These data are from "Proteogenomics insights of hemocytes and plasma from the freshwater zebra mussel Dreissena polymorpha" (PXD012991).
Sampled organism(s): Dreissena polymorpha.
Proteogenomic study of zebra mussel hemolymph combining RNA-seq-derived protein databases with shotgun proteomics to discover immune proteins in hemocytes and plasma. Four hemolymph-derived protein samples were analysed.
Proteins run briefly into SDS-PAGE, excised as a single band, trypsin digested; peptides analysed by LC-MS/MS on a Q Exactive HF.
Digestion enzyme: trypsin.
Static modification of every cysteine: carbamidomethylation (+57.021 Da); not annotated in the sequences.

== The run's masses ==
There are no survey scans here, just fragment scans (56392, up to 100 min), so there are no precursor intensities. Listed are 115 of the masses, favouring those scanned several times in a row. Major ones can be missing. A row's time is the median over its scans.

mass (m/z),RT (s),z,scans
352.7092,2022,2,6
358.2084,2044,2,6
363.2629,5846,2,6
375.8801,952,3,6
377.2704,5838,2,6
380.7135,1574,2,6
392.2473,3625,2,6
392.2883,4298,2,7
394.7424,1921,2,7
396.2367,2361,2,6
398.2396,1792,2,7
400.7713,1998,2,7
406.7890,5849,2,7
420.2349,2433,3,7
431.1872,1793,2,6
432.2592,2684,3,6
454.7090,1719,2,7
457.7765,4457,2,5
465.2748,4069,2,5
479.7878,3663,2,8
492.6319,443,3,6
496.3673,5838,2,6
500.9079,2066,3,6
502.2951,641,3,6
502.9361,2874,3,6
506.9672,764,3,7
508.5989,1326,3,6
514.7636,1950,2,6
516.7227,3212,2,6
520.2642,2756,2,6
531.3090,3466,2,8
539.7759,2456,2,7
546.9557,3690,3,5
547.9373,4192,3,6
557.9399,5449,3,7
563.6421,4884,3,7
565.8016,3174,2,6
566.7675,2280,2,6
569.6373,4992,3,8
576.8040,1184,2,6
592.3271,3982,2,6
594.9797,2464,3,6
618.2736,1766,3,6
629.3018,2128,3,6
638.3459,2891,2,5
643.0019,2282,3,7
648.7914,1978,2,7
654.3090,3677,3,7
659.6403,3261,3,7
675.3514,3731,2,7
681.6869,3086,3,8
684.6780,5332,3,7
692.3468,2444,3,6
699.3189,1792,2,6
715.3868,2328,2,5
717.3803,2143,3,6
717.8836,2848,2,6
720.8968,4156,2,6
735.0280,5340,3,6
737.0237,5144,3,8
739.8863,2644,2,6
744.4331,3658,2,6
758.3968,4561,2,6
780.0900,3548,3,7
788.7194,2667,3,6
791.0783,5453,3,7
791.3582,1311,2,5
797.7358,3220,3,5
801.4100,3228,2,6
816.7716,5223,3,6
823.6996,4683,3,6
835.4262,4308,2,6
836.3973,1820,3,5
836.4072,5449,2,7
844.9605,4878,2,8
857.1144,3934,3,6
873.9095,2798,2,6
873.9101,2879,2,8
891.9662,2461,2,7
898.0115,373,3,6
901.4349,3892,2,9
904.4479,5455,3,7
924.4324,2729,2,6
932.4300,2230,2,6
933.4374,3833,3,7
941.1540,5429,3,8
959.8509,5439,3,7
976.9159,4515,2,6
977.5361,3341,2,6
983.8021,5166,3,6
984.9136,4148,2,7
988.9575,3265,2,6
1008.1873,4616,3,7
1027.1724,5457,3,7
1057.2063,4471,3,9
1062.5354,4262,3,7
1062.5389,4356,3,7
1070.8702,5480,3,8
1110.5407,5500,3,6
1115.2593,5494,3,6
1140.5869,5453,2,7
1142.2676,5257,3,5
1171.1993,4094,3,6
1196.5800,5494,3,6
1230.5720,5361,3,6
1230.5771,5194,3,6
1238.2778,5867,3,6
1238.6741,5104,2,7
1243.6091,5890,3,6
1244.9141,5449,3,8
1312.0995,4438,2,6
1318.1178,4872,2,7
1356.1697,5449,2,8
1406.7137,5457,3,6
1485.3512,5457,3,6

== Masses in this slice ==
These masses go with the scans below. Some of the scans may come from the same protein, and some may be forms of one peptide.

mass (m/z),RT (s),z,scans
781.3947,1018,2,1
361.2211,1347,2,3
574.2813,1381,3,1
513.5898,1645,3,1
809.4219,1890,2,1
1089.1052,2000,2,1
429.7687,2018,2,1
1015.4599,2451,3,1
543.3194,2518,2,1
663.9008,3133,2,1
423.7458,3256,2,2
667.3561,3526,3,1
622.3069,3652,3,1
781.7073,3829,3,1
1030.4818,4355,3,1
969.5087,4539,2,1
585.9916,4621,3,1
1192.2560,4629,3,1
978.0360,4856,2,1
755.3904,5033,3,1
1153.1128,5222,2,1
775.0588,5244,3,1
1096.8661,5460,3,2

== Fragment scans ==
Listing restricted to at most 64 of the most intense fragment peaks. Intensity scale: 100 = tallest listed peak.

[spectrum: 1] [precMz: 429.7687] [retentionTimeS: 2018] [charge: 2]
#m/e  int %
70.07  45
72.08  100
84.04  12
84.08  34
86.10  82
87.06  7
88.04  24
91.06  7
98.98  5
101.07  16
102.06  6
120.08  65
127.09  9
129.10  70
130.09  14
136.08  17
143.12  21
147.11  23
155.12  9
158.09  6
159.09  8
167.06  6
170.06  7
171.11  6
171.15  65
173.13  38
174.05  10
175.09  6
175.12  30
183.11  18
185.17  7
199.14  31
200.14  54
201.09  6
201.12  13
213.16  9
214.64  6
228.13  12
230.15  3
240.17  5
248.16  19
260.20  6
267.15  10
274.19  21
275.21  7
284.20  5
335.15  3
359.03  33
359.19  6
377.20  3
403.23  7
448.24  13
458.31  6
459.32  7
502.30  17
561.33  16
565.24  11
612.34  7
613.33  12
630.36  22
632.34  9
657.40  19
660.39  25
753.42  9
What it could be:
* VVVLAETK | confident
Peak annotations: 72.08: imm. V, 84.04: imm. E-H2O, 84.08: imm. K-NH3, 86.10: imm. L/I, 102.06: imm. E, 129.10: y_1-H2O, 130.09: y_1-NH3, 147.11: y_1, 171.15: a_2, 199.14: b_2, 230.15: y_2-H2O, 248.16: y_2, 284.20: internal-VLA, 359.19: y_3-H2O, 377.20: y_3, 448.24: y_4, 561.33: y_5, 660.39: y_6

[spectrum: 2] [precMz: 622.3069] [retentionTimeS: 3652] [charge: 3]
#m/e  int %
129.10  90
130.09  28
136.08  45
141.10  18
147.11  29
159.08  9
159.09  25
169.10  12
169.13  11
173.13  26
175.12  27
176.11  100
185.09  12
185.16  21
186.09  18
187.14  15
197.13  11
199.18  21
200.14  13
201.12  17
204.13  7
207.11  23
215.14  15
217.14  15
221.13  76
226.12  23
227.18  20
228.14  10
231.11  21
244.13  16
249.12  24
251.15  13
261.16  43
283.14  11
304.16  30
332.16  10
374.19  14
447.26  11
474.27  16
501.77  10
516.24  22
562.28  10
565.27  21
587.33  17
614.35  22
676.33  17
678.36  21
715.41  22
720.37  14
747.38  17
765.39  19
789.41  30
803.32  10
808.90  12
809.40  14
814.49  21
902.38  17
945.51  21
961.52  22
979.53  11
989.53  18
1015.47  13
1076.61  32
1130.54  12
What it could be:
* FTTGDFNHMVLQNVNK | probable
Peak annotations: 129.10: y_1-H2O, 130.09: y_1-NH3, 147.11: y_1, 221.13: a_2, 231.11: b_2-H2O, 244.13: y_2-NH3, 249.12: b_2, 261.16: y_2, 332.16: b_3-H2O, 474.27: y_4, 715.41: y_6, 808.90: y_14++, 809.40: y_14++ isotope, 814.49: y_7, 902.38: b_8-H2O, 945.51: y_8

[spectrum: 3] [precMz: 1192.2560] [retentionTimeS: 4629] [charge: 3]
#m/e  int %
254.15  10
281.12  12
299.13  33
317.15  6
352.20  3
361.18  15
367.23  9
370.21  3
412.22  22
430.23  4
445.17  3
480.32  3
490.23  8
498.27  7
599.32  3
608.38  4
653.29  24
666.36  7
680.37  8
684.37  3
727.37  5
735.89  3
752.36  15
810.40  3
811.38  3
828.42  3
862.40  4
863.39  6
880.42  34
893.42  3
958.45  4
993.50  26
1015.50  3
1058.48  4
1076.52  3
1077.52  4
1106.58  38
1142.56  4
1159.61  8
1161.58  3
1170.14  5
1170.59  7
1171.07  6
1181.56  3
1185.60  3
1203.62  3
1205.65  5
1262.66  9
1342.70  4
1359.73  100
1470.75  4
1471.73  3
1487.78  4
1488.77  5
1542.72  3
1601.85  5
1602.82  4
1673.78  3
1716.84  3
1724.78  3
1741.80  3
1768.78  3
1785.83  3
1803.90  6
What it could be: none found

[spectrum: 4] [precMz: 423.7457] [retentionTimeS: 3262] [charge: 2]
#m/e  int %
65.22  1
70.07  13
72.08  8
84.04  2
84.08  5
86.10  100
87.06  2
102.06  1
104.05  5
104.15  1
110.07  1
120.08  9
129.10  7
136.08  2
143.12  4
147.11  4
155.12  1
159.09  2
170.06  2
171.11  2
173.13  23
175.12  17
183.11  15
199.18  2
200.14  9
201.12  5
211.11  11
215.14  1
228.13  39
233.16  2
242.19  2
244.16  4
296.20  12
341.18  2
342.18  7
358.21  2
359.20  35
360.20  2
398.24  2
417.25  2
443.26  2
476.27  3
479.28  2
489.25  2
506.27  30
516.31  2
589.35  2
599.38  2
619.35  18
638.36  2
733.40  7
What it could be:
* LNIFPSR | probable
Peak annotations: 70.07: imm. P, 86.10: imm. L/I, 87.06: imm. N, 120.08: imm. F, 175.12: y_1, 200.14: a_2, 211.11: b_2-NH3, 228.13: b_2, 342.18: y_3-NH3, 358.21: internal-IFP, 359.20: y_3, 506.27: y_4, 619.35: y_5, 733.40: y_6

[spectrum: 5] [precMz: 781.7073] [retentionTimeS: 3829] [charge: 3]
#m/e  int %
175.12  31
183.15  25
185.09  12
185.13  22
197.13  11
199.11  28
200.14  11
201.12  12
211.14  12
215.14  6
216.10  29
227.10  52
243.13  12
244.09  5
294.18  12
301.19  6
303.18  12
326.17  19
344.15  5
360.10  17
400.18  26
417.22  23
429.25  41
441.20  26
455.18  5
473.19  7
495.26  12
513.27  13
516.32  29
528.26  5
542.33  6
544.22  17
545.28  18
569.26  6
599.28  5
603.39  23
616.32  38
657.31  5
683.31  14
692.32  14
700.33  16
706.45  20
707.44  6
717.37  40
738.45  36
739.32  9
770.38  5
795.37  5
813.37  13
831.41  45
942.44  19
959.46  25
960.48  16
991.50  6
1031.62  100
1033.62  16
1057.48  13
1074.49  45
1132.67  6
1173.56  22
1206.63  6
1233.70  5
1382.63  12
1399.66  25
What it could be:
* ALEDDISSLPEVDQNTAQNGAR | confident
Peak annotations: 175.12: y_1, 185.13: b_2, 303.18: y_3, 326.17: internal-PEV, 344.15: internal-DDI, 360.10: internal-EDD, 417.22: y_4, 441.20: internal-PEVD, 473.19: internal-LEDD, 528.26: y_5-NH3, 544.22: b_5, 545.28: y_5, 569.26: internal-PEVDQ, 616.32: y_6, 657.31: b_6, 700.33: y_13++, 717.37: y_7, 831.41: y_8, 942.44: y_9-NH3, 959.46: y_9, 1074.49: y_10, 1173.56: y_11, 1382.63: y_13-NH3, 1399.66: y_13

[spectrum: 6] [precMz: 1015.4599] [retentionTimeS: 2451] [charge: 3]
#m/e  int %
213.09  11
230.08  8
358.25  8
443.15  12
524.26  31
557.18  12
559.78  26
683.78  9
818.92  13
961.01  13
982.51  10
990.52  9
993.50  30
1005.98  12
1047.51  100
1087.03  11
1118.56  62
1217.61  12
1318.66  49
What it could be:
* DNPDDDNSPSNNVQTITVAPTDNSSGNKK | possible
Peak annotations: 213.09: internal-PD, 230.08: b_2, 524.26: y_10++, 557.18: b_5, 559.78: y_11++, 1047.51: y_10, 1118.56: y_11, 1217.61: y_12, 1318.66: y_13

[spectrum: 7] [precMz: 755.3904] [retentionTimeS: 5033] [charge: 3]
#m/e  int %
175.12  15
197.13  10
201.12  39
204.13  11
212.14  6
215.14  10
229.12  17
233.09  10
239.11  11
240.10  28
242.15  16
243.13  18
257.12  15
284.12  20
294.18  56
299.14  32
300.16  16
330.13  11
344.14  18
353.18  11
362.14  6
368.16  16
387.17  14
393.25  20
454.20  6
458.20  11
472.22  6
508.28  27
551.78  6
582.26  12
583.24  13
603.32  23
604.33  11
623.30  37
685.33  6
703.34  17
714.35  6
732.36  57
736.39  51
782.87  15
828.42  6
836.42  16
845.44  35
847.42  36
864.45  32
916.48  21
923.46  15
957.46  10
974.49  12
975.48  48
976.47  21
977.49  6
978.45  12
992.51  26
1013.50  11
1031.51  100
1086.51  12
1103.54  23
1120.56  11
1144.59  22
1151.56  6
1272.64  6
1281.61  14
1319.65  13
What it could be:
* KTMELELADLQQQLDDVFK | confident
Peak annotations: 197.13: y_3++, 201.12: internal-DL-CO, 212.14: b_2-H2O, 215.14: internal-EL-CO, 229.12: internal-DL, 233.09: internal-TM, 242.15: internal-LQ, 243.13: internal-EL, 257.12: internal-QQ, 294.18: y_2, 300.16: internal-LAD, 330.13: internal-DDV, 344.14: internal-LDD, 362.14: internal-TME, 393.25: y_3, 472.22: b_4-H2O, 508.28: y_4, 551.78: y_9-H2O++, 603.32: b_5, 623.30: y_5, 714.35: b_6-H2O, 732.36: b_6, 736.39: y_6, 828.42: b_7-NH3, 845.44: b_7, 847.42: y_7-NH3, 864.45: y_7, 916.48: b_8, 974.49: y_8-H2O, 975.48: y_8-NH3, 977.49: b_17-NH3++, 992.51: y_8, 1013.50: b_9-H2O, 1031.51: b_9, 1103.54: y_9-NH3, 1120.56: y_9, 1144.59: b_10, 1272.64: b_11

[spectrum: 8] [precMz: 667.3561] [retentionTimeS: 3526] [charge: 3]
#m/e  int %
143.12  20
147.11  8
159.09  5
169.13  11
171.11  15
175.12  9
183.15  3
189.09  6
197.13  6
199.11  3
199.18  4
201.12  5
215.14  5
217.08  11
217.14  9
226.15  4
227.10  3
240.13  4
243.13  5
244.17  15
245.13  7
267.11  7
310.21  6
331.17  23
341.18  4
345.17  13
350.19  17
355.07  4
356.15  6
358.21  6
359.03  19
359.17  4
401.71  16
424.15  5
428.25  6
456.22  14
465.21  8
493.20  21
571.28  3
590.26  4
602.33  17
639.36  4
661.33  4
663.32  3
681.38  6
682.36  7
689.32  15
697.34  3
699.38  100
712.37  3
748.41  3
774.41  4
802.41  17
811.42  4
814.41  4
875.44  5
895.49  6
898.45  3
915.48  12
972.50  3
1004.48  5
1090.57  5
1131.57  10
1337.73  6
What it could be:
* VAPEEHPVLITDPPFNPK | confident
Peak annotations: 143.12: a_2, 147.11: y_1, 171.11: b_2, 226.15: y_2-H2O, 244.17: y_2, 310.21: internal-PVL, 341.18: y_3-NH3, 350.19: y_6++, 356.15: internal-PEE, 358.21: y_3, 359.17: internal-PFN, 456.22: internal-PPFN, 493.20: internal-PEEH, 590.26: internal-PEEHP, 602.33: y_5, 663.32: b_6, 682.36: y_6-NH3, 689.32: internal-PEEHPV, 699.38: y_6, 814.41: y_7, 915.48: y_16++

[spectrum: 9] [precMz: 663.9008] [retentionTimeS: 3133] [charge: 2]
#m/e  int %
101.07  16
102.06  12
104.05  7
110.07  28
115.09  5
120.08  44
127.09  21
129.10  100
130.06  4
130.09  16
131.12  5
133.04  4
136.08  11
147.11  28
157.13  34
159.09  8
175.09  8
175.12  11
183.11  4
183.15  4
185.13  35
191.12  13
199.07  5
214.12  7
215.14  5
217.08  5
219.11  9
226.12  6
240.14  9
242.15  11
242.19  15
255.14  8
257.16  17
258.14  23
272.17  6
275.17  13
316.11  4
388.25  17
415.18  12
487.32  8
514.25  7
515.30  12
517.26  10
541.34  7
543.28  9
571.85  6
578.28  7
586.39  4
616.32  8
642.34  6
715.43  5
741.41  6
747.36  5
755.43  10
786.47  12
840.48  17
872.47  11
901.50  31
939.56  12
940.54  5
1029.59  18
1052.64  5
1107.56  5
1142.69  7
What it could be:
* ALLKDAEVVLQK | confident
Peak annotations: 101.07: imm. Q, 102.06: imm. E, 129.10: y_1-H2O, 130.09: y_1-NH3, 147.11: y_1, 157.13: a_2, 185.13: b_2, 257.16: y_2-H2O, 258.14: y_2-NH3, 275.17: y_2, 316.11: internal-DAE, 388.25: y_3, 415.18: internal-DAEV, 487.32: y_4, 515.30: y_9++, 541.34: b_5, 571.85: y_10++, 586.39: y_5, 715.43: y_6, 741.41: b_7, 786.47: y_7, 840.48: b_8, 901.50: y_8, 939.56: b_9, 1029.59: y_9, 1052.64: b_10, 1142.69: y_10

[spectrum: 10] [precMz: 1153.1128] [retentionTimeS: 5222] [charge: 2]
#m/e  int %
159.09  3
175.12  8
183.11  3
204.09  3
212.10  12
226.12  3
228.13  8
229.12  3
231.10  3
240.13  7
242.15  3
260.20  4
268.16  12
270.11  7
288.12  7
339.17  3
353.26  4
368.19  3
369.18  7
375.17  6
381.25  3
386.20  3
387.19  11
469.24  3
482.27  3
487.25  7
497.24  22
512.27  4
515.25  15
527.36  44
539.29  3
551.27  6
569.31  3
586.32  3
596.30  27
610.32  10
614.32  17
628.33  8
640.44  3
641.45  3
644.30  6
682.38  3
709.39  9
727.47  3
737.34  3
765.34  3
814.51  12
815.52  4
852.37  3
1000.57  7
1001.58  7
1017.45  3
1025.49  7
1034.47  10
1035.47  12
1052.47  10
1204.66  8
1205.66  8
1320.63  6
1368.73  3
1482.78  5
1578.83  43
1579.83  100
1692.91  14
What it could be:
* GAVGTEVIPNYGFWSSLPGLIK | confident
Peak annotations: 159.09: imm. W, 228.13: b_3, 260.20: y_2, 268.16: internal-LPG, 270.11: internal-GTE-H2O, 288.12: internal-GTE, 368.19: b_5-H2O, 375.17: internal-PNY, 381.25: internal-LPGL, 386.20: b_5, 387.19: internal-VGTE, 487.25: a_6, 497.24: b_6-H2O, 515.25: b_6, 527.36: y_5, 586.32: a_7, 596.30: b_7-H2O, 614.32: b_7, 640.44: y_6, 709.39: b_8-H2O, 727.47: y_7, 765.34: internal-PNYGFW, 814.51: y_8, 1204.66: y_11, 1205.66: y_11 isotope, 1578.83: y_14

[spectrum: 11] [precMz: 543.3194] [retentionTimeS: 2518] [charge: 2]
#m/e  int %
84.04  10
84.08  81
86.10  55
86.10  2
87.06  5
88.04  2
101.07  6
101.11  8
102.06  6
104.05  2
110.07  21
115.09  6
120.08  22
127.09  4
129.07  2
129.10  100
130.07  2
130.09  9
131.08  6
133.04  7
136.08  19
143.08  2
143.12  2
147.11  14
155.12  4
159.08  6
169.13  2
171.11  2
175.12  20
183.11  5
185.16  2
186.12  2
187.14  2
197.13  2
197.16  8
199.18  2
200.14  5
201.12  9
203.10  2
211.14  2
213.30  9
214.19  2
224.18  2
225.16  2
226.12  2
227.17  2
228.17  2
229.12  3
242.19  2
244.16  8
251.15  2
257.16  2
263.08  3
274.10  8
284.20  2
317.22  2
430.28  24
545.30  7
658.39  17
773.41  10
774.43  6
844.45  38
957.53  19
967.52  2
What it could be:
* KLADLDGVVR | confident
Peak annotations: 84.08: imm. K-NH3, 86.10: imm. L/I, 88.04: imm. D, 101.11: a_1, 175.12: y_1, 214.19: a_2, 224.18: b_2-H2O, 225.16: b_2-NH3, 242.19: b_2, 257.16: y_2-NH3, 430.28: y_4, 545.30: y_5, 658.39: y_6, 773.41: y_7, 844.45: y_8, 957.53: y_9

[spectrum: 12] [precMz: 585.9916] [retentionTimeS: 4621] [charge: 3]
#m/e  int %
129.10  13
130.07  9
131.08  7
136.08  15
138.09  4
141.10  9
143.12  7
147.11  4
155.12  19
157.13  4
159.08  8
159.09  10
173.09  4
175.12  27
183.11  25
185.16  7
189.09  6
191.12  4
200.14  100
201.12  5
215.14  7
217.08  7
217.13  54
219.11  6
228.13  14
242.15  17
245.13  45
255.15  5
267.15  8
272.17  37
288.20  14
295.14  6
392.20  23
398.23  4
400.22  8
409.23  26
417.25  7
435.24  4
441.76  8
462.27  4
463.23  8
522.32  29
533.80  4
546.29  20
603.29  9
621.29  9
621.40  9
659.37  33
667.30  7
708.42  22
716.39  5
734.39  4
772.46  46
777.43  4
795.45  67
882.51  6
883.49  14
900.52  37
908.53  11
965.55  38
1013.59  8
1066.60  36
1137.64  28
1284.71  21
What it could be:
* NLPFFATGISSVIHPR | confident
Peak annotations: 131.08: internal-TG-CO, 159.08: internal-TG, 173.09: internal-AT, 175.12: y_1, 183.11: internal-IS-H2O, 191.12: internal-FA-CO, 200.14: a_2, 201.12: internal-IS, 217.13: internal-PF-CO, 219.11: internal-FA, 228.13: b_2, 245.13: internal-PF, 255.15: y_2-NH3, 267.15: internal-FF-CO, 272.17: y_2, 295.14: internal-FF, 392.20: internal-PFF, 398.23: y_7++, 409.23: y_3, 463.23: internal-PFFA, 522.32: y_4, 533.80: y_10++, 708.42: y_6, 716.39: y_13++, 734.39: b_14-NH3++, 795.45: y_7, 908.53: y_8, 965.55: y_9, 1066.60: y_10, 1137.64: y_11, 1284.71: y_12

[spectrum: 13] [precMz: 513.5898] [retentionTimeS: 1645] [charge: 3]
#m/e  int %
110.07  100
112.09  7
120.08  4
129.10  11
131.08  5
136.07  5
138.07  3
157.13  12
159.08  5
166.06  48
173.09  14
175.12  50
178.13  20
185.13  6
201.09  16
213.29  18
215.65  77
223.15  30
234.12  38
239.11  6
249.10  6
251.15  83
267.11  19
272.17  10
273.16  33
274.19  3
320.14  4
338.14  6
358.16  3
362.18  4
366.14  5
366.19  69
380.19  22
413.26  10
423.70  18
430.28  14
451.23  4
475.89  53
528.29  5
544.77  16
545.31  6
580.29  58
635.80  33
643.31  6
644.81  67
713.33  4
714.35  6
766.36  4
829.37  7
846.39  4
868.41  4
What it could be:
* LHEALEDADDVRR | confident
Peak annotations: 110.07: imm. H, 112.09: imm. R-NH3, 157.13: internal-AL-CO, 173.09: internal-EA-CO, 175.12: y_1, 185.13: internal-AL, 201.09: internal-EA, 215.65: y_3++, 223.15: a_2, 239.11: internal-HE-CO, 249.10: internal-HE-H2O, 251.15: b_2, 267.11: internal-HE, 273.16: y_4++, 320.14: internal-HEA-H2O, 338.14: internal-HEA, 358.16: internal-LED, 362.18: b_3-H2O, 366.19: y_6++, 380.19: b_3, 413.26: y_3-NH3, 423.70: y_7++, 430.28: y_3, 451.23: b_4, 475.89: y_12+++, 528.29: y_4-NH3, 544.77: y_9++, 545.31: y_4, 580.29: y_10++, 635.80: y_11-H2O++, 643.31: y_5-NH3, 644.81: y_11++, 713.33: y_12++, 714.35: y_6-NH3, 829.37: y_7-NH3

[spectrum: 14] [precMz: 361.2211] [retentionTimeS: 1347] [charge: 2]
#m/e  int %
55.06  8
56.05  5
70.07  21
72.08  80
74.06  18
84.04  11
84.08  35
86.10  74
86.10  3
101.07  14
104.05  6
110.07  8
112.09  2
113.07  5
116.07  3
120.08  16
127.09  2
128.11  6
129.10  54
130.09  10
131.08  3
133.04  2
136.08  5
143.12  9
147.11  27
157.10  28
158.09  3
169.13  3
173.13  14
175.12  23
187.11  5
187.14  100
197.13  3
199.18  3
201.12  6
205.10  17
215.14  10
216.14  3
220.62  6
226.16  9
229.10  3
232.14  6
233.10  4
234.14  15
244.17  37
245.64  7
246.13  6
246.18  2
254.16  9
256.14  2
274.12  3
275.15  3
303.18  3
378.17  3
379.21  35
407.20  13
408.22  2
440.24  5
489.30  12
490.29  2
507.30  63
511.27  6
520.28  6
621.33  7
What it could be: not identified

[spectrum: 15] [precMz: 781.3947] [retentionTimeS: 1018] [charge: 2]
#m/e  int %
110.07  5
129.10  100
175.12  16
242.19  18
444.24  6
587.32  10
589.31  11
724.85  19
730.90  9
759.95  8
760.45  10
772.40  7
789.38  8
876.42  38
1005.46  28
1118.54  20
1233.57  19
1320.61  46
What it could be:
* LKSDLESAEGKNDR | confident
Peak annotations: 175.12: y_1, 242.19: b_2, 444.24: b_4, 589.31: y_5, 724.85: y_13++, 772.40: prec-H2O++, 789.38: y_7, 876.42: y_8, 1005.46: y_9, 1118.54: y_10, 1233.57: y_11, 1320.61: y_12

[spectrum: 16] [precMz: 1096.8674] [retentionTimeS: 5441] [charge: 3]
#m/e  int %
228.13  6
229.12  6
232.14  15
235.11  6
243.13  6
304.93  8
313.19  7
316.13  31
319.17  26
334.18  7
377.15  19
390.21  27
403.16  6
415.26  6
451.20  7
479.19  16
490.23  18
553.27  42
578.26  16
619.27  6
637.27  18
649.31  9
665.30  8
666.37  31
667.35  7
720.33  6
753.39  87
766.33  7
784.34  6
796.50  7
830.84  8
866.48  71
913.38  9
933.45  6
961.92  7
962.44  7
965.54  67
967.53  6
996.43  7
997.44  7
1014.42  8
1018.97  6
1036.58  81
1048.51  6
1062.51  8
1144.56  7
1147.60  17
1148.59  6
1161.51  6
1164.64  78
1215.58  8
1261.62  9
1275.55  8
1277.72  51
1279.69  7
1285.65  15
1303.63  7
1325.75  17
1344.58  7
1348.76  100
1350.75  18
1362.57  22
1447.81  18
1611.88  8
What it could be:
* SMEIMFETFRTPASYISMTPVLSLYASGR with an M+3 precursor | probable
Peak annotations: 232.14: y_2, 319.17: y_3, 390.21: y_4, 553.27: y_5, 666.37: y_6, 753.39: y_7, 866.48: y_8, 965.54: y_9

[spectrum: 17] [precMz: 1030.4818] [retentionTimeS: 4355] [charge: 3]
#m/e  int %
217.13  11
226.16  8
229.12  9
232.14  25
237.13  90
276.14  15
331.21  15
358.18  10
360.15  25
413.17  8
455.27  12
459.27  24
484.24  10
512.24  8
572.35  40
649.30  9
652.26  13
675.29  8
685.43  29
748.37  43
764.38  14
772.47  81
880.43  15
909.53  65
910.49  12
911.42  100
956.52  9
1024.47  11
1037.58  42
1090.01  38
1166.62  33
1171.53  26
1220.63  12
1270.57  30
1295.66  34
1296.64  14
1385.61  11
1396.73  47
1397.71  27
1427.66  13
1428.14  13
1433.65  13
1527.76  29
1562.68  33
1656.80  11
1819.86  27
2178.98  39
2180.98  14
What it could be:
* HVGPEEVYPFDYEMTEEQHSILQVGR | confident
Peak annotations: 229.12: internal-EV, 232.14: y_2, 237.13: b_2, 276.14: b_3-H2O, 331.21: y_3, 455.27: y_8++, 459.27: y_4, 572.35: y_5, 649.30: b_6, 652.26: internal-PFDYE, 685.43: y_6, 748.37: b_7, 764.38: y_13++, 772.47: y_7, 909.53: y_8, 911.42: b_8, 1024.47: prec-H2O+++, 1037.58: y_9, 1090.01: y_18++, 1166.62: y_10, 1171.53: y_19++, 1270.57: b_11, 1295.66: y_11, 1396.73: y_12, 1433.65: b_12, 1527.76: y_13, 1562.68: b_13, 1656.80: y_14, 1819.86: y_15, 2178.98: y_18

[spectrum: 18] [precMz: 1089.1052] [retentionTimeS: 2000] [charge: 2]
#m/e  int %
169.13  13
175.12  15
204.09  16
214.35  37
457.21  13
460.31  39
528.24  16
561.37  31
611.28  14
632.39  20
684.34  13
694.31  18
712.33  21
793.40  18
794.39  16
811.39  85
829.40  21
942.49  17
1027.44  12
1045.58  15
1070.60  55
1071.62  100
What it could be: no peptide assigned

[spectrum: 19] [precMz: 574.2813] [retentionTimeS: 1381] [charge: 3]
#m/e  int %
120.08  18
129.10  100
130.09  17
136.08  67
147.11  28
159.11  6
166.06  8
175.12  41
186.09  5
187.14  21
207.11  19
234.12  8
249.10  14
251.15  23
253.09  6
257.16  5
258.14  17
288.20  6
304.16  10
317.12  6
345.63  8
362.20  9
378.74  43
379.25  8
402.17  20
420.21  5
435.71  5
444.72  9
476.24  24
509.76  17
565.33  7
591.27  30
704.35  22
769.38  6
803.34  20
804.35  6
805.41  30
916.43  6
What it could be:
* IHQHDDGLTLDNSQK | confident
Peak annotations: 129.10: y_1-H2O, 130.09: y_1-NH3, 147.11: y_1, 251.15: b_2, 257.16: y_2-H2O, 258.14: y_2-NH3, 362.20: y_3, 402.17: b_7++, 476.24: y_4, 591.27: y_5, 704.35: y_6, 803.34: b_7, 805.41: y_7, 916.43: b_8

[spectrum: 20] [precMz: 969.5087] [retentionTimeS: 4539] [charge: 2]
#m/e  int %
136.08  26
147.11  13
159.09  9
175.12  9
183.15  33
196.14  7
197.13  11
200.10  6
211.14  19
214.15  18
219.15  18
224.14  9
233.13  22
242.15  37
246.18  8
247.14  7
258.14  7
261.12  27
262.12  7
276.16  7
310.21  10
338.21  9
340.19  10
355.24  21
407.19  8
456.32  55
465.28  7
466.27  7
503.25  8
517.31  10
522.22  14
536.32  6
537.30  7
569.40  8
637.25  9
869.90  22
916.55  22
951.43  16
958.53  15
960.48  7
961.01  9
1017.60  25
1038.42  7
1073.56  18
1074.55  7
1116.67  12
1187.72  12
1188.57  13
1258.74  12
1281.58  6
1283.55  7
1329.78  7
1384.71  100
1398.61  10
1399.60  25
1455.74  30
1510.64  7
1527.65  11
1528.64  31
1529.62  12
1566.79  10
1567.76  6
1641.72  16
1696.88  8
What it could be:
* FVSDCAAAVTPSYLPLVK | confident
Peak annotations: 136.08: imm. Y, 147.11: y_1, 219.15: a_2, 242.15: internal-AAV, 246.18: y_2, 247.14: b_2, 310.21: internal-PLV, 456.32: y_4, 569.40: y_5, 916.55: y_8, 1017.60: y_9, 1116.67: y_10, 1258.74: y_12, 1329.78: y_13

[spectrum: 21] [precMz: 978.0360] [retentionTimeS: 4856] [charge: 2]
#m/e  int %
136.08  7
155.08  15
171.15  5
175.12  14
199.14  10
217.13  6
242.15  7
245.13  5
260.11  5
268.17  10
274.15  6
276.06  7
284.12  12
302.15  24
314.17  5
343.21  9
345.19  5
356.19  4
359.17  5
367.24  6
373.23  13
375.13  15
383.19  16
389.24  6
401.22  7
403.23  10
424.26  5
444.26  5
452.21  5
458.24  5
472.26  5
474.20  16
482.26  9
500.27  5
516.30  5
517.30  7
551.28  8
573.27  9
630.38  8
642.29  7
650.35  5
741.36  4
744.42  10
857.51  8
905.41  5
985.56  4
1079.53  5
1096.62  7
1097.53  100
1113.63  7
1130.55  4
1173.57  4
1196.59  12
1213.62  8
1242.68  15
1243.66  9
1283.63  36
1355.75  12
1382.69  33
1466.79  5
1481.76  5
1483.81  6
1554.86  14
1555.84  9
What it could be:
* GPFVAQLEQQLNLQLEK | confident
Peak annotations: 155.08: b_2, 274.15: a_3, 302.15: b_3, 356.19: internal-QLN, 373.23: a_4, 389.24: y_3, 401.22: b_4, 444.26: a_5, 472.26: b_5, 500.27: y_4-NH3, 517.30: y_4, 630.38: y_5, 744.42: y_6, 857.51: y_7, 985.56: y_8, 1096.62: y_9-NH3, 1113.63: y_9, 1242.68: y_10, 1355.75: y_11, 1466.79: y_12-NH3, 1483.81: y_12, 1554.86: y_13

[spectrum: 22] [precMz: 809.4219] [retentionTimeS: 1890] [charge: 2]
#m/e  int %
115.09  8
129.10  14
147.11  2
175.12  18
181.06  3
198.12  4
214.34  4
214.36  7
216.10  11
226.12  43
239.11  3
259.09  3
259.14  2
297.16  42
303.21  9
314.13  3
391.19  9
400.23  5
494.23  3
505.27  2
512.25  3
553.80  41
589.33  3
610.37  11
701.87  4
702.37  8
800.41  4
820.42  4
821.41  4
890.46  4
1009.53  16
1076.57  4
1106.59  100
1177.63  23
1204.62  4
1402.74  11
What it could be:
* SQPQAPPSSQPLPQR | confident
Peak annotations: 175.12: y_1, 198.12: internal-QP-CO, 216.10: b_2, 226.12: internal-QP, 297.16: internal-PQA, 400.23: y_3, 494.23: b_5-H2O, 505.27: y_9++, 512.25: b_5, 553.80: y_10++, 610.37: y_5, 701.87: y_13++, 800.41: prec-H2O++, 1009.53: y_9, 1106.59: y_10, 1177.63: y_11, 1402.74: y_13

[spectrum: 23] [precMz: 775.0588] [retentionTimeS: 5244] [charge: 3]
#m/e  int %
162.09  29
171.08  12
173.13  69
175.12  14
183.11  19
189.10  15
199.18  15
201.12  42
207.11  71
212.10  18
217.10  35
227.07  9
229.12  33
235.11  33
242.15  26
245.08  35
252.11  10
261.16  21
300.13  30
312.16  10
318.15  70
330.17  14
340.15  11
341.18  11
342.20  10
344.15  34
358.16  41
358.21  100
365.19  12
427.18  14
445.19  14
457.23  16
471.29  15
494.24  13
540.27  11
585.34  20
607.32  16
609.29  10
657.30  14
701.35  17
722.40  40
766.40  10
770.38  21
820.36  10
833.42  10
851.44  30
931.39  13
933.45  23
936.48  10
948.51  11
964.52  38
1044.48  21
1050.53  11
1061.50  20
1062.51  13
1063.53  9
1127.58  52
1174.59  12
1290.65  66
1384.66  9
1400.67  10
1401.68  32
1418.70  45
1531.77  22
What it could be:
* FSTVEDLIQYYLEHNLPNK | confident
Peak annotations: 173.13: internal-TV-CO, 183.11: internal-TV-H2O, 201.12: internal-TV, 207.11: a_2, 212.10: internal-PN, 217.10: b_2-H2O, 227.07: internal-ED-H2O, 229.12: internal-VE, 235.11: b_2, 242.15: internal-IQ, 245.08: internal-ED, 252.11: internal-HN, 261.16: y_2, 312.16: internal-TVE-H2O, 318.15: b_3-H2O, 330.17: internal-TVE, 340.15: internal-EDL-H2O, 341.18: y_3-NH3, 342.20: internal-DLI, 344.15: internal-VED, 358.16: internal-EDL, 358.21: y_3, 365.19: internal-HNL, 445.19: internal-TVED, 457.23: internal-VEDL, 471.29: y_4, 494.24: internal-LEHN, 585.34: y_5, 701.35: y_11-NH3++, 722.40: y_6, 766.40: y_12++, 851.44: y_7, 964.52: y_8, 1127.58: y_9, 1290.65: y_10, 1401.68: y_11-NH3, 1418.70: y_11

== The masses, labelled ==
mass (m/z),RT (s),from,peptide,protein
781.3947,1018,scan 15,LKSDLESAEGKNDR,Myosin motor domain-containing protein (A0A9D4MHX9)
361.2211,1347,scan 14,unassigned,-
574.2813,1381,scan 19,IHQHDDGLTLDNSQK,Uncharacterized protein (A0A9D4EZP8)
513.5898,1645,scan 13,LHEALEDADDVRR,Myosin motor domain-containing protein (A0A9D4MHX9)
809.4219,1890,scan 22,SQPQAPPSSQPLPQR,non-specific serine/threonine protein kinase (A0A9D4FTF0)
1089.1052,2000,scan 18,unassigned,-
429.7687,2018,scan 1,VVVLAETK,La-related protein 6 (A0A9D4QK00)
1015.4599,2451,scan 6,DNPDDDNSPSNNVQTITVAPTDNSSGNKK (uncertain),"Ras-related protein Rab-11A (A0A9D4MGM6), if the peptide is right"
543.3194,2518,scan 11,KLADLDGVVR,La-related protein 6 (A0A9D4QK00)
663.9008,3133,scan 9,ALLKDAEVVLQK,Myosin motor domain-containing protein (A0A9D4MHX9)
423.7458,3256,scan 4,LNIFPSR,V-type proton ATPase subunit D (A0A9D4L813)
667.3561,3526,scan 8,VAPEEHPVLITDPPFNPK,Actin (A0A9D4QXY2)
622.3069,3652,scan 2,FTTGDFNHMVLQNVNK,V-type proton ATPase subunit D (A0A9D4L813)
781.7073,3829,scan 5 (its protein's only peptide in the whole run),ALEDDISSLPEVDQNTAQNGAR,Translocating chain-associated membrane protein (A0A9D3YZT4) (rests on one peptide)
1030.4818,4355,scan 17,HVGPEEVYPFDYEMTEEQHSILQVGR,Sulfatase N-terminal domain-containing protein (A0A9D4RDG2)
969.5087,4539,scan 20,FVSDCAAAVTPSYLPLVK,coproporphyrinogen oxidase (A0A9D4CPU4)
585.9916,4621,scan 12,NLPFFATGISSVIHPR,coproporphyrinogen oxidase (A0A9D4CPU4)
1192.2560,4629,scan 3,unassigned,-
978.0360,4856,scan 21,GPFVAQLEQQLNLQLEK,ADF-H domain-containing protein (A0A9D4K0W8)
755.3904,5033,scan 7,KTMELELADLQQQLDDVFK,Myosin motor domain-containing protein (A0A9D4MHX9)
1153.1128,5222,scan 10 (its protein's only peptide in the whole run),GAVGTEVIPNYGFWSSLPGLIK,Uncharacterized protein (A0A9D4HET1) (rests on one peptide)
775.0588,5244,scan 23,FSTVEDLIQYYLEHNLPNK,Uncharacterized protein (A0A9D4EZP8)
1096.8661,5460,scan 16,SMEIMFETFRTPASYISMTPVLSLYASGR with an M+3 precursor,Actin (A0A9D4QXY2)

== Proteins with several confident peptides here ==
- Scans 1 and 11: 2 peptides of La-related protein 6 (DPMN_107588, A0A9D4QK00). These scans cover residues 270-277 and 460-469 of its 493 residues.
- Scans 2 and 4: 2 peptides of V-type proton ATPase subunit D (DPMN_094785, A0A9D4L813). These scans cover residues 7-13 and 74-89 of its 248 residues.
- Scans 7, 9, 13 and 15: 4 peptides of Myosin motor domain-containing protein (DPMN_000729, A0A9D4MHX9). These scans cover residues 1704-1716, 1798-1811, 1957-1968 and 2001-2019 of its 2023 residues.
- Scans 8 and 16: 2 peptides of Actin (DPMN_089299, A0A9D4QXY2). These scans cover residues 100-117 and 123-151 of its 438 residues.
- Scans 12 and 20: 2 peptides of coproporphyrinogen oxidase (DPMN_054179, A0A9D4CPU4). These scans cover residues 173-188 and 291-308 of its 391 residues.
- Scans 19 and 23: 2 peptides of Uncharacterized protein (DPMN_165453, A0A9D4EZP8). These scans cover residues 292-325 of its 347 residues.